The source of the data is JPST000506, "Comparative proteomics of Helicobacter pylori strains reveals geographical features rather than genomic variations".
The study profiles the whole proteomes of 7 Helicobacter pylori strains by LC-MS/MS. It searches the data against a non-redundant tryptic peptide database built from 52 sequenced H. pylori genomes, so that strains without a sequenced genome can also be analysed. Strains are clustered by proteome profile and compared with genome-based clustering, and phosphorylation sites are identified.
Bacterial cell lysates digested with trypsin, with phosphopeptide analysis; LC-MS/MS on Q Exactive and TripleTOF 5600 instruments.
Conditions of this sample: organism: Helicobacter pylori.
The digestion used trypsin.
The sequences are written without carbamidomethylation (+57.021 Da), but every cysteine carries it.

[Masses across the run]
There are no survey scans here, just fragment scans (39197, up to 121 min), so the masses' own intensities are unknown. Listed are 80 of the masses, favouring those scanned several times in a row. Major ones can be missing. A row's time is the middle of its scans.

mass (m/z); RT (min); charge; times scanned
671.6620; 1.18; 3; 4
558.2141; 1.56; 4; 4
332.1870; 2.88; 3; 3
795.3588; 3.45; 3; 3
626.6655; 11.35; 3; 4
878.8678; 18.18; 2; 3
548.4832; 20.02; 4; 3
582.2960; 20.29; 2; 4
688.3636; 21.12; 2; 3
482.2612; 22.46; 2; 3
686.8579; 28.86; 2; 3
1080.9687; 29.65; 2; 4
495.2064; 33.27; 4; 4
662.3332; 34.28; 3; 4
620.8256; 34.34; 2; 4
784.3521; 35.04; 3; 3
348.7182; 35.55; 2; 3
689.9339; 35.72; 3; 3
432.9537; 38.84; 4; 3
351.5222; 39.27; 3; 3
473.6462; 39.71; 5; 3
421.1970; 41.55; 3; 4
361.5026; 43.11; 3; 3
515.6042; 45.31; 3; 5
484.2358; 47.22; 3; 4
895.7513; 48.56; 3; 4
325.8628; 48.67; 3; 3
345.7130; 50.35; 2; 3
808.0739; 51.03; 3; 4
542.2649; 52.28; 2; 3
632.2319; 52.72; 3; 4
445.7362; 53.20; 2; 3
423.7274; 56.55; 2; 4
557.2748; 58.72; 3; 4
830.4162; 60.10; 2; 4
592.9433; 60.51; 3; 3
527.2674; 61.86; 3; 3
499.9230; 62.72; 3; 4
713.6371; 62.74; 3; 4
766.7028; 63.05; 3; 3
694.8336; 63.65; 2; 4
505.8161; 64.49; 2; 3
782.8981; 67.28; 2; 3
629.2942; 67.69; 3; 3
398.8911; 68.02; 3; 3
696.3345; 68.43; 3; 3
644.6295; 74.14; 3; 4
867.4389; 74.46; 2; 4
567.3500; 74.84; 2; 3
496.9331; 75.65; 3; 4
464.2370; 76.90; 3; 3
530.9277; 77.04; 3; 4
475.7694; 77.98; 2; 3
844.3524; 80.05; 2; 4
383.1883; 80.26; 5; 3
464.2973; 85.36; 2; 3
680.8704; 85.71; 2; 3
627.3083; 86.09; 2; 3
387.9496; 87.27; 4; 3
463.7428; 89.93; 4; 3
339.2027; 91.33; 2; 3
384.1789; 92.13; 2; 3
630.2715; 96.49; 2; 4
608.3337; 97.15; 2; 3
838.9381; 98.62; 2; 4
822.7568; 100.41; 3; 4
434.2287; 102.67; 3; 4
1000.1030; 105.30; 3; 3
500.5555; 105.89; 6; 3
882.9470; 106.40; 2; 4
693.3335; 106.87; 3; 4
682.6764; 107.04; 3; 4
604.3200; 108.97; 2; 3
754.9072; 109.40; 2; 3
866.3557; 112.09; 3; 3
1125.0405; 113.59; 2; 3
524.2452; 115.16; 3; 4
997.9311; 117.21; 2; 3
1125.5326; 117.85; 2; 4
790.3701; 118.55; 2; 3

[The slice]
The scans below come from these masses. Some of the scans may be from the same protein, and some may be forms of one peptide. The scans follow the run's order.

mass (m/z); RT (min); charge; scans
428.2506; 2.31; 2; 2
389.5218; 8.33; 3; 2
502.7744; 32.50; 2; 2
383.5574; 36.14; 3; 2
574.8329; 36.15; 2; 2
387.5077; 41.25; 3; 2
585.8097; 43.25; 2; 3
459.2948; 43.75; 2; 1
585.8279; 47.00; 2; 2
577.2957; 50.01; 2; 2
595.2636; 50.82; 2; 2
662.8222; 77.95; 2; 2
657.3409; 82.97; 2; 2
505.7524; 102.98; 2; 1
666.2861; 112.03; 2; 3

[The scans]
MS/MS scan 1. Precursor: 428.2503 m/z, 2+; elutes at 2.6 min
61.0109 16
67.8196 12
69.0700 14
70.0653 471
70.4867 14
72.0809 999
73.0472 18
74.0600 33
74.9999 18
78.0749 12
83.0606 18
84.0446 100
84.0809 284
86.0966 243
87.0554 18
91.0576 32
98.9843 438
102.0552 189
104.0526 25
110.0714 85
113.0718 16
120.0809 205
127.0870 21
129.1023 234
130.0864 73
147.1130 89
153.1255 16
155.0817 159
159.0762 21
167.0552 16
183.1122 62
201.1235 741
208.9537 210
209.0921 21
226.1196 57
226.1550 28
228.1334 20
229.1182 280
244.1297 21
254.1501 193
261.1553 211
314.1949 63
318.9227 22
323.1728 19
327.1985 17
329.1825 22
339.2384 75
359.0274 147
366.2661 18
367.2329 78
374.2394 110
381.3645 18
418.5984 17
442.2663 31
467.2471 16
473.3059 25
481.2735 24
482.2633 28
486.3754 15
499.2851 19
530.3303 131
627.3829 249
Possible peptides:
- VEPGVINK [confident]
Fragment assignments: {"147.1130": "y1", "261.1553": "y2", "374.2394": "y3", "473.3059": "y4", "530.3303": "y5", "627.3829": "y6", "314.1949": "y6^2", "229.1182": "b2", "482.2633": "b5", "129.1023": "y1-18", "130.0864": "y1-17", "244.1297": "y2-17", "201.1235": "a2", "127.0870": "internal-PG-28", "155.0817": "internal-PG", "228.1334": "internal-IN", "254.1501": "internal-PGV", "367.2329": "internal-PGVI", "481.2735": "internal-PGVIN", "70.0653": "imm. P", "72.0809": "imm. V", "84.0446": "imm. E-18", "84.0809": "imm. K-17", "86.0966": "imm. L/I", "87.0554": "imm. N", "102.0552": "imm. E"}

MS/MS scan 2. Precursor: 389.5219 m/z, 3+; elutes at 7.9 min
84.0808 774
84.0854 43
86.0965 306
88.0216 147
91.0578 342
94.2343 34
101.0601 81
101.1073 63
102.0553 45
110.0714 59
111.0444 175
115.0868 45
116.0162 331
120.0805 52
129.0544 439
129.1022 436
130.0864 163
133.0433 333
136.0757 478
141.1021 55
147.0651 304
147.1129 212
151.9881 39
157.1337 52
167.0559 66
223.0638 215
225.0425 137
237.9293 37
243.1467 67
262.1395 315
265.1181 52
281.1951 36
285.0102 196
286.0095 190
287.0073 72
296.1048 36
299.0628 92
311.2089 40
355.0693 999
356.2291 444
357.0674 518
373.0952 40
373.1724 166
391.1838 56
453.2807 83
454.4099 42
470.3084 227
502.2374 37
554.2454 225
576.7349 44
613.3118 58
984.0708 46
Possible peptides:
- KGIGPCYEDK [confident]
Fragment assignments: {"147.1129": "y1", "262.1395": "y2", "391.1838": "y3", "554.2454": "y4", "356.2291": "b4", "453.2807": "b5", "613.3118": "b6", "129.1022": "y1-18", "130.0864": "y1-17", "373.1724": "y3-18", "281.1951": "b3-18", "141.1021": "b3-18^2", "101.1073": "a1", "84.0808": "imm. K-17", "86.0965": "imm. L/I", "102.0553": "imm. E", "133.0433": "imm. C(cam)", "136.0757": "imm. Y"}

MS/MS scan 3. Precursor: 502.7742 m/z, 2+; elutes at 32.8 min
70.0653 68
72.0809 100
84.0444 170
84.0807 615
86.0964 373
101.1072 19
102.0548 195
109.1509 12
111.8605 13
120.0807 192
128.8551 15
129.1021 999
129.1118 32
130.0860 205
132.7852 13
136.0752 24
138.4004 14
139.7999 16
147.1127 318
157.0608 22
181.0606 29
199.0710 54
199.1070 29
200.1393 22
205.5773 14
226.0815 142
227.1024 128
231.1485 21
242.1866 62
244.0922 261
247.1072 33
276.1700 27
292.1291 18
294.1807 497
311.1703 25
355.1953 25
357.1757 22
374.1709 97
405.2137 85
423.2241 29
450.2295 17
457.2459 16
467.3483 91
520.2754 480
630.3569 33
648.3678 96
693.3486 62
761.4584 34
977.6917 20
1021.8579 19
Possible peptides:
- ENLKPEFK [confident]
Fragment assignments: {"147.1127": "y1", "294.1807": "y2", "423.2241": "y3", "520.2754": "y4", "648.3678": "y5", "761.4584": "y6", "244.0922": "b2", "357.1757": "b3", "129.1021": "y1-18", "130.0860": "y1-17", "276.1700": "y2-18", "405.2137": "y3-18", "630.3569": "y5-18", "226.0815": "b2-18", "693.3486": "b6-18", "102.0548": "a1", "199.1070": "internal-PE-28", "227.1024": "internal-PE", "242.1866": "internal-LK", "355.1953": "internal-KPE", "374.1709": "internal-PEF", "70.0653": "imm. P", "84.0444": "imm. E-18", "84.0807": "imm. K-17", "86.0964": "imm. L/I", "101.1072": "imm. K", "120.0807": "imm. F"}

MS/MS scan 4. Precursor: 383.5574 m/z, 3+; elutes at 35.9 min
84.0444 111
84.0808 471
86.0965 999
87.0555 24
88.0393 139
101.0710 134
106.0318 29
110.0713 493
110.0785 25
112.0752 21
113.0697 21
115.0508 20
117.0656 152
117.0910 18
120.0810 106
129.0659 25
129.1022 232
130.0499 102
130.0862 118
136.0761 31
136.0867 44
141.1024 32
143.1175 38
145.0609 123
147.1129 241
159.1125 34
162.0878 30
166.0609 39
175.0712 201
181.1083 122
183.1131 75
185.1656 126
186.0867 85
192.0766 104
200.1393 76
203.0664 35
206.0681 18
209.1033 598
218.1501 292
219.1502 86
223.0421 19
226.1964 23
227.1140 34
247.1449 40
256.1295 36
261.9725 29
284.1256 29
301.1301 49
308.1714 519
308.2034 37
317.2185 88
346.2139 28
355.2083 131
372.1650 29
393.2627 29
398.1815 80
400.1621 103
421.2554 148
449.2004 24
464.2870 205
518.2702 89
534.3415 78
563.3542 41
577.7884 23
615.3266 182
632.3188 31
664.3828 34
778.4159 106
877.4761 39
Possible peptides:
- AHVILPYHAK [confident]
Fragment assignments: {"147.1129": "y1", "218.1501": "y2", "355.2083": "y3", "518.2702": "y4", "615.3266": "y5", "209.1033": "b2", "308.1714": "b3", "421.2554": "b4", "534.3415": "b5", "129.1022": "y1-18", "130.0862": "y1-17", "200.1393": "y2-18", "181.1083": "a2", "393.2627": "a4", "301.1301": "internal-YH", "372.1650": "internal-YHA", "398.1815": "internal-PYH", "84.0808": "imm. K-17", "86.0965": "imm. L/I", "110.0713": "imm. H", "136.0761": "imm. Y"}

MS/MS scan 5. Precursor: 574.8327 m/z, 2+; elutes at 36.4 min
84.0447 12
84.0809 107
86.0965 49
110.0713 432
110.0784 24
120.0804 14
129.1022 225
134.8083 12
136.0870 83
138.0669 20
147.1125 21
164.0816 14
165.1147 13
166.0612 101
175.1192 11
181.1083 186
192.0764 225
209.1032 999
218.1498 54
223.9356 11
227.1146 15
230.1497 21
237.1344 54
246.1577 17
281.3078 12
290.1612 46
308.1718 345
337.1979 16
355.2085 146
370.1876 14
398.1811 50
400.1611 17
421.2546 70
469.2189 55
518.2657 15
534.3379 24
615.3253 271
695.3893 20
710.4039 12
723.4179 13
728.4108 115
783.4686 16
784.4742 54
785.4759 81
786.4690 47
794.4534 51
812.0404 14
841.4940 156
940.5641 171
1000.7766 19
Same neutral mass as scan 4, at another charge. The peaks in common include scan 4's b3, b4, b5, y1, y2, y3, y4 and y5.
Possible peptides:
- AHVILPYHAK [confident]
Fragment assignments: {"147.1125": "y1", "218.1498": "y2", "355.2085": "y3", "518.2657": "y4", "615.3253": "y5", "728.4108": "y6", "841.4940": "y7", "940.5641": "y8", "209.1032": "b2", "308.1718": "b3", "421.2546": "b4", "534.3379": "b5", "794.4534": "b7", "129.1022": "y1-18", "337.1979": "y3-18", "290.1612": "b3-18", "181.1083": "a2", "237.1344": "internal-HV", "398.1811": "internal-PYH", "469.2189": "internal-PYHA", "84.0809": "imm. K-17", "86.0965": "imm. L/I", "110.0713": "imm. H"}

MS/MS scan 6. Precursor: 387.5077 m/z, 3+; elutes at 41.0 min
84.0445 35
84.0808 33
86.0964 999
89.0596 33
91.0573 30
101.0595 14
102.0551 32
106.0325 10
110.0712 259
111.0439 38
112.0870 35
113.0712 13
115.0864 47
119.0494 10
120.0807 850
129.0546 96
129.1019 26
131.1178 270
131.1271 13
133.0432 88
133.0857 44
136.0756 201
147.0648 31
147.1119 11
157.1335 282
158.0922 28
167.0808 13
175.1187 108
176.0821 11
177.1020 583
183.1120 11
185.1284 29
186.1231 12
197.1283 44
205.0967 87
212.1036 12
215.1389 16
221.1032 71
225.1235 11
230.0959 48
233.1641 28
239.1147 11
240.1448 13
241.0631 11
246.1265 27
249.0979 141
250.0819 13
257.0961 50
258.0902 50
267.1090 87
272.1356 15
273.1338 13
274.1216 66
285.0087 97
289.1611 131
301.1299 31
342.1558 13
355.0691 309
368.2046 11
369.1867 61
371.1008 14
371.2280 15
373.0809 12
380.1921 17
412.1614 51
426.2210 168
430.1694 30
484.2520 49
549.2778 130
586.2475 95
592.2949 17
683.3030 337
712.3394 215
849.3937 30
Possible peptides:
- GFLCPCHGGR [confident]
Fragment assignments: {"175.1187": "y1", "289.1611": "y3", "426.2210": "y4", "586.2475": "y5", "683.3030": "y6", "342.1558": "y6^2", "205.0967": "b2", "158.0922": "y1-17", "272.1356": "y3-17", "177.1020": "a2", "230.0959": "internal-CP-28", "246.1265": "internal-LC-28", "258.0902": "internal-CP", "274.1216": "internal-LC", "86.0964": "imm. L/I", "110.0712": "imm. H", "112.0870": "imm. R-17", "120.0807": "imm. F", "133.0432": "imm. C(cam)"}

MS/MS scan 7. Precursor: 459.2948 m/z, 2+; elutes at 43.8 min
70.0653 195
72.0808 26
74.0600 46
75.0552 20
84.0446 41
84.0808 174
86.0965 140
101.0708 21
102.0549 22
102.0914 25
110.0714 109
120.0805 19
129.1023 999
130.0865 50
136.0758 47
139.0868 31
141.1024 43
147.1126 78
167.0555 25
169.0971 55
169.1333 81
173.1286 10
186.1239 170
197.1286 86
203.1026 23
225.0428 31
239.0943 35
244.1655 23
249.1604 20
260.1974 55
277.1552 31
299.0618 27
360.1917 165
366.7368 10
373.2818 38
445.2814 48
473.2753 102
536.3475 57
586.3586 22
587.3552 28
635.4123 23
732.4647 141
Possible peptides:
- GKPVYILK [confident]
Fragment assignments: {"147.1126": "y1", "260.1974": "y2", "373.2818": "y3", "536.3475": "y4", "635.4123": "y5", "732.4647": "y6", "366.7368": "y6^2", "186.1239": "b2", "129.1023": "y1-18", "130.0865": "y1-17", "169.0971": "b2-17", "360.1917": "internal-PVY", "473.2753": "internal-PVYI", "586.3586": "internal-PVYIL", "70.0653": "imm. P", "72.0808": "imm. V", "84.0808": "imm. K-17", "86.0965": "imm. L/I", "136.0758": "imm. Y"}

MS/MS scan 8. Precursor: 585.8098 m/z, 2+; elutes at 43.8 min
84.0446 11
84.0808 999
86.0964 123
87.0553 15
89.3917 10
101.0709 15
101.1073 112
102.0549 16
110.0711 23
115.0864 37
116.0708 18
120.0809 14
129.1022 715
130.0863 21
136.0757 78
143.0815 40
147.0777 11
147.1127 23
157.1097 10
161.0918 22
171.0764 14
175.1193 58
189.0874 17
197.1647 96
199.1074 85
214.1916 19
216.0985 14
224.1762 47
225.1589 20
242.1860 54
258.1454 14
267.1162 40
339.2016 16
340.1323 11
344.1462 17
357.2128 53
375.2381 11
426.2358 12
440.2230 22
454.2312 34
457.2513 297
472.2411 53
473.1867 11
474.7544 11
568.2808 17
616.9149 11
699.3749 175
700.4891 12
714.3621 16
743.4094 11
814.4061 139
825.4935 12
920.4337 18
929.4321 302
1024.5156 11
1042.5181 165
Possible peptides:
- KLDDLEPNAR [confident]
Fragment assignments: {"175.1193": "y1", "457.2513": "y4", "699.3749": "y6", "814.4061": "y7", "929.4321": "y8", "1042.5181": "y9", "242.1860": "b2", "357.2128": "b3", "472.2411": "b4", "714.3621": "b6", "157.1097": "y1-18", "440.2230": "y4-17", "568.2808": "y5-18", "1024.5156": "y9-18", "224.1762": "b2-18", "225.1589": "b2-17", "339.2016": "b3-18", "454.2312": "b4-18", "101.1073": "a1", "214.1916": "a2", "344.1462": "internal-LDD", "473.1867": "internal-DDLE", "84.0446": "imm. E-18", "84.0808": "imm. K-17", "86.0964": "imm. L/I", "87.0553": "imm. N", "102.0549": "imm. E"}

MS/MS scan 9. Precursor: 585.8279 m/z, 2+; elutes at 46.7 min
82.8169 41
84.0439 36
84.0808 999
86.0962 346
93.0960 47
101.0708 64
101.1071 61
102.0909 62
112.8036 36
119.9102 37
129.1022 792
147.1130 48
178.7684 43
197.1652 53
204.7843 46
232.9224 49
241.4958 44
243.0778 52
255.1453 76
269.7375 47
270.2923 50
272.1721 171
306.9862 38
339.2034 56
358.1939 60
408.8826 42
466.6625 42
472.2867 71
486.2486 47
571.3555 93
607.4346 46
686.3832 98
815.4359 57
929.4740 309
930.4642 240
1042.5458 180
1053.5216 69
Possible peptides:
- KLNEDVTVPR [confident]
Fragment assignments: {"272.1721": "y2", "472.2867": "y4", "571.3555": "y5", "686.3832": "y6", "815.4359": "y7", "929.4740": "y8", "1042.5458": "y9", "255.1453": "y2-17", "339.2034": "b3-17", "101.1071": "a1", "84.0439": "imm. E-18", "84.0808": "imm. K-17", "86.0962": "imm. L/I"}

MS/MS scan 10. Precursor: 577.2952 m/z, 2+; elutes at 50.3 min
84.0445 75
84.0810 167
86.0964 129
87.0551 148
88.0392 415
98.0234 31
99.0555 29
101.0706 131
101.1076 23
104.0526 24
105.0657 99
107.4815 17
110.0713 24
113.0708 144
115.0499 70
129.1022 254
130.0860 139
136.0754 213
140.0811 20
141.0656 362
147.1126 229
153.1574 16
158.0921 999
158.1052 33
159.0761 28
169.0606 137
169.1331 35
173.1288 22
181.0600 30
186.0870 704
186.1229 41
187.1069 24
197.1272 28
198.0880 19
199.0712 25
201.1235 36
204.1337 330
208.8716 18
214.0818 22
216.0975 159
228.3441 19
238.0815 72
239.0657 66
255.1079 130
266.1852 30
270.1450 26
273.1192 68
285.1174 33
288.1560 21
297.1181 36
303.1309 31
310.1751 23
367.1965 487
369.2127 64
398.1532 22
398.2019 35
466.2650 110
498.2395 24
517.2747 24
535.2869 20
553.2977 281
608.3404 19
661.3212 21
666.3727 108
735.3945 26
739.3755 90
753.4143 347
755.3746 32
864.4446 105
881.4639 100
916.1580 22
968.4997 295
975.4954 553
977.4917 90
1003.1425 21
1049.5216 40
Possible peptides:
- NASQSISVYGK [confident]
Fragment assignments: {"147.1126": "y1", "204.1337": "y2", "367.1965": "y3", "466.2650": "y4", "553.2977": "y5", "753.4143": "y7", "881.4639": "y8", "968.4997": "y9", "186.0870": "b2", "273.1192": "b3", "129.1022": "y1-18", "130.0860": "y1-17", "186.1229": "y2-18", "187.1069": "y2-17", "535.2869": "y5-18", "735.3945": "y7-18", "864.4446": "y8-17", "169.0606": "b2-17", "255.1079": "b3-18", "87.0551": "a1", "158.0921": "a2", "141.0656": "internal-AS-18", "159.0761": "internal-AS", "173.1288": "internal-SI-28", "198.0880": "internal-SQ-18", "201.1235": "internal-SI", "216.0975": "internal-SQ", "270.1450": "internal-SIS-18", "285.1174": "internal-SQS-18", "288.1560": "internal-SIS", "303.1309": "internal-SQS", "84.0445": "imm. Q-17", "84.0810": "imm. K-17", "86.0964": "imm. L/I", "101.0706": "imm. Q", "101.1076": "imm. K", "136.0754": "imm. Y"}

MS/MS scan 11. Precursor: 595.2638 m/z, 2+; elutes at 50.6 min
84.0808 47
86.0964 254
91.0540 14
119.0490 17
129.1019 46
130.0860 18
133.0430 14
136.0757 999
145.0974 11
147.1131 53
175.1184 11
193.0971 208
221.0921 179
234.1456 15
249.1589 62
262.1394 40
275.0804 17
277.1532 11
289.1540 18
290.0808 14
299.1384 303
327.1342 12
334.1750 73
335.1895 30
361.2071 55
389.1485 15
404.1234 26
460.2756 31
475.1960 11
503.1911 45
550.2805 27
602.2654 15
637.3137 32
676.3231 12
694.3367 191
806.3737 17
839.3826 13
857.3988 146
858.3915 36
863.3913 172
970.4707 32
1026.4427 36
Possible peptides:
- YYGGCEVVDK [confident]
Fragment assignments: {"147.1131": "y1", "262.1394": "y2", "361.2071": "y3", "460.2756": "y4", "806.3737": "y7", "863.3913": "y8", "1026.4427": "y9", "327.1342": "b2", "129.1019": "y1-18", "130.0860": "y1-17", "299.1384": "a2", "275.0804": "internal-GGC", "290.0808": "internal-CE", "389.1485": "internal-CEV", "404.1234": "internal-GGCE", "84.0808": "imm. K-17", "133.0430": "imm. C(cam)", "136.0757": "imm. Y"}
Probably co-isolated: GYLYGSGSATSK, 2+, precursor 595.79. Ions: b2 221.0921, y2 234.1456, b3 334.1750, y3 335.1895, y6 550.2805, y7 637.3137, y8 694.3367, y9 857.3988

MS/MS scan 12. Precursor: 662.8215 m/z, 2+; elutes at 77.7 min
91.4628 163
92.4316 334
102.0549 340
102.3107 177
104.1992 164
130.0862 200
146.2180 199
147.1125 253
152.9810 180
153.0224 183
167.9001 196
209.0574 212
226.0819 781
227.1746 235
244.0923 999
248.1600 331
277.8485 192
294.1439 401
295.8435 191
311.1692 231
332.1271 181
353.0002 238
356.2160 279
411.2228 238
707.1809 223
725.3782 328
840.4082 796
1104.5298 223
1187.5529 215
Possible peptides:
- ENLQDSNLYTK [confident]
Fragment assignments: {"147.1125": "y1", "248.1600": "y2", "411.2228": "y3", "725.3782": "y6", "840.4082": "y7", "244.0923": "b2", "130.0862": "y1-17", "226.0819": "b2-18", "102.0549": "a1"}

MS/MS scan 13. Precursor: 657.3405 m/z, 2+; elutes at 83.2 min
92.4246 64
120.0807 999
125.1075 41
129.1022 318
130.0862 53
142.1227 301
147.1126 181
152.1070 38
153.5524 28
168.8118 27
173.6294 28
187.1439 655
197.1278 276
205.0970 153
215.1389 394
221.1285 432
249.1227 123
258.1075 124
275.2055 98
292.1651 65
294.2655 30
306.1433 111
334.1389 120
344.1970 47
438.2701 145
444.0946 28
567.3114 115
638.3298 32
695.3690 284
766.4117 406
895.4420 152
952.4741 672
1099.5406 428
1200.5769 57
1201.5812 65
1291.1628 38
Possible peptides:
- ITFGEAGAEYKK [confident]
Fragment assignments: {"147.1126": "y1", "275.2055": "y2", "438.2701": "y3", "567.3114": "y4", "695.3690": "y6", "766.4117": "y7", "895.4420": "y8", "952.4741": "y9", "1099.5406": "y10", "1200.5769": "y11", "215.1389": "b2", "129.1022": "y1-18", "130.0862": "y1-17", "197.1278": "b2-18", "344.1970": "b3-18", "187.1439": "a2", "205.0970": "internal-FG", "221.1285": "internal-TF-28", "249.1227": "internal-TF", "258.1075": "internal-GEA", "292.1651": "internal-YK", "306.1433": "internal-TFG", "334.1389": "internal-FGE", "120.0807": "imm. F", "1201.5812": "y11+i"}

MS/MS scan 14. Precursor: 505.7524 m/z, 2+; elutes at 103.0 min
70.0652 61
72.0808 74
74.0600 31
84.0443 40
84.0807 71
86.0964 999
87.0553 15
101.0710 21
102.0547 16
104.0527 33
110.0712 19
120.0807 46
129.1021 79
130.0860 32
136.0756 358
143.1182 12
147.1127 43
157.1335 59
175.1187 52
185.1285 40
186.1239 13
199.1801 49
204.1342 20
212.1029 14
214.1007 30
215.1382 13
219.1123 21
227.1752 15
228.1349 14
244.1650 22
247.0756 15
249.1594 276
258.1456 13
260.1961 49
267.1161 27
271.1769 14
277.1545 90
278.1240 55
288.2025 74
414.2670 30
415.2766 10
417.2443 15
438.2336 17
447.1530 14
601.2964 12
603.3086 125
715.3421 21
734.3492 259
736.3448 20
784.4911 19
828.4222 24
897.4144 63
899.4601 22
Possible peptides:
- IYMGEEIR [confident]
Fragment assignments: {"175.1187": "y1", "288.2025": "y2", "417.2443": "y3", "603.3086": "y5", "734.3492": "y6", "897.4144": "y7", "277.1545": "b2", "271.1769": "y2-17", "249.1594": "a2", "447.1530": "internal-MGEE", "84.0443": "imm. E-18", "86.0964": "imm. L/I", "102.0547": "imm. E", "104.0527": "imm. M", "136.0756": "imm. Y"}

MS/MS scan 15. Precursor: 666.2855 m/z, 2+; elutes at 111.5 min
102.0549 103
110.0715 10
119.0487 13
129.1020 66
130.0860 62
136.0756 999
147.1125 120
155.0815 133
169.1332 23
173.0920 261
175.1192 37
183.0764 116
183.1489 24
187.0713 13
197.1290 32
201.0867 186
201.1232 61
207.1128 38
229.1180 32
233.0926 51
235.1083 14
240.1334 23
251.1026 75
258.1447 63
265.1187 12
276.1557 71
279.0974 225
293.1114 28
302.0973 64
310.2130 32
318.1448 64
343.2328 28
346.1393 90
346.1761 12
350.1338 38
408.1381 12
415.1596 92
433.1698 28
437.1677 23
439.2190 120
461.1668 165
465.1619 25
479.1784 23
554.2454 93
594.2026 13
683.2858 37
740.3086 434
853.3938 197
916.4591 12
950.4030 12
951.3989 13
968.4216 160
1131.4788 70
Possible peptides:
- EAYDLGEDYEK [confident]
Fragment assignments: {"147.1125": "y1", "276.1557": "y2", "439.2190": "y3", "554.2454": "y4", "683.2858": "y5", "740.3086": "y6", "853.3938": "y7", "968.4216": "y8", "1131.4788": "y9", "201.0867": "b2", "479.1784": "b4", "129.1020": "y1-18", "130.0860": "y1-17", "258.1447": "y2-18", "950.4030": "y8-18", "951.3989": "y8-17", "183.0764": "b2-18", "346.1393": "b3-18", "461.1668": "b4-18", "102.0549": "a1", "173.0920": "a2", "187.0713": "internal-GE", "201.1232": "internal-DL-28", "207.1128": "internal-AY-28", "229.1180": "internal-DL", "235.1083": "internal-AY", "251.1026": "internal-YD-28", "265.1187": "internal-YE-28", "279.0974": "internal-YD", "293.1114": "internal-YE", "302.0973": "internal-GED", "350.1338": "internal-AYD", "408.1381": "internal-EDY", "465.1619": "internal-GEDY", "136.0756": "imm. Y"}

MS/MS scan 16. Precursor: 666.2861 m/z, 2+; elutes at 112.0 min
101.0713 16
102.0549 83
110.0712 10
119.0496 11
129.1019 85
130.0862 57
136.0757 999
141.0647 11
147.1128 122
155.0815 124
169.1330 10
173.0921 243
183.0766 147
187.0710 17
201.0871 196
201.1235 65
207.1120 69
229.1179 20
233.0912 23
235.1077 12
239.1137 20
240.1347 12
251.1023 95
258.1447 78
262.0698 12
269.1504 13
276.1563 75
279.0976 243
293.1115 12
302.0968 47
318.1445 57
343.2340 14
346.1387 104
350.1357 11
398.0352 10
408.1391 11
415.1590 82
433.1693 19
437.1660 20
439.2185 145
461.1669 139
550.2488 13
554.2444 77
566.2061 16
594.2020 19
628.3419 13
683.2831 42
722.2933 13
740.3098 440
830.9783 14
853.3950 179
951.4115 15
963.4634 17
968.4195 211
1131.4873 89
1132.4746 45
Same precursor as scan 15. Shared peaks include scan 15's y2, y3, y4, y5, y6, y7, y8 and y9.
Possible peptides:
- EAYDLGEDYEK [confident]
Fragment assignments: {"147.1128": "y1", "276.1563": "y2", "439.2185": "y3", "554.2444": "y4", "683.2831": "y5", "740.3098": "y6", "853.3950": "y7", "968.4195": "y8", "1131.4873": "y9", "201.0871": "b2", "129.1019": "y1-18", "130.0862": "y1-17", "258.1447": "y2-18", "722.2933": "y6-18", "183.0766": "b2-18", "346.1387": "b3-18", "461.1669": "b4-18", "102.0549": "a1", "173.0921": "a2", "187.0710": "internal-GE", "201.1235": "internal-DL-28", "207.1120": "internal-AY-28", "229.1179": "internal-DL", "235.1077": "internal-AY", "251.1023": "internal-YD-28", "279.0976": "internal-YD", "293.1115": "internal-YE", "302.0968": "internal-GED", "350.1357": "internal-AYD", "408.1391": "internal-EDY", "136.0757": "imm. Y"}

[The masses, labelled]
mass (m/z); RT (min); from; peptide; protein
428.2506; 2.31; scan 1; VEPGVINK; Glycolate oxidase subunit GlcD (A0ABD6QXW4)
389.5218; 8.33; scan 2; KGIGPCYEDK; purA
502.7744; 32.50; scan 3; ENLKPEFK; glyA
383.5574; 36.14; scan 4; AHVILPYHAK; purA
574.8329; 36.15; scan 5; AHVILPYHAK; purA
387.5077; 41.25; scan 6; GFLCPCHGGR; Ubiquinol-cytochrome c reductase iron-sulfur subunit (A0A0L0PLF0)
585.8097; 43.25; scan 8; KLDDLEPNAR; a variant or close relative of purA
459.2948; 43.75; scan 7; GKPVYILK; Ubiquinol-cytochrome c reductase iron-sulfur subunit (A0A0L0PLF0)
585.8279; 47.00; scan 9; KLNEDVTVPR; Glycolate oxidase subunit GlcD (A0ABD6QXW4)
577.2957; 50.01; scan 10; NASQSISVYGK; Glycolate oxidase subunit GlcD (A0ABD6QXW4)
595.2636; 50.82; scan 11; YYGGCEVVDK; glyA
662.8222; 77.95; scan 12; ENLQDSNLYTK; DUF262 domain-containing protein (A0AAE7APQ2)
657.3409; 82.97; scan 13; ITFGEAGAEYKK; Ubiquinol-cytochrome c reductase iron-sulfur subunit (A0A0L0PLF0)
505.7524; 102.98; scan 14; IYMGEEIR; DUF262 domain-containing protein (A0AAE7APQ2)
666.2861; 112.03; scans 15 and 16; EAYDLGEDYEK; a variant or close relative of purA

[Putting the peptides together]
- Scans 1, 9 and 10: 3 peptides of Glycolate oxidase subunit GlcD (B0X56_02965, A0ABD6QXW4). These scans cover residues 109-116, 326-336 and 338-347 of its 459 residues.
- Scans 2, 4, 5, 8, 15 and 16: 4 peptides of Adenylosuccinate synthetase (purA, P56137) or of its close relatives.
- Scans 3 and 11: 2 peptides of Serine hydroxymethyltransferase (glyA, P56089). These scans cover residues 61-70 and 273-280 of its 416 residues.
- Scans 6, 7 and 13: 3 peptides of Ubiquinol-cytochrome c reductase iron-sulfur subunit (BIZ48_02200, A0A0L0PLF0). These scans cover residues 64-71, 113-122 and 151-162 of its 167 residues.
- Scans 12 and 14: 2 peptides of DUF262 domain-containing protein (HK440_00600, A0AAE7APQ2). These scans cover residues 418-428 and 524-531 of its 579 residues.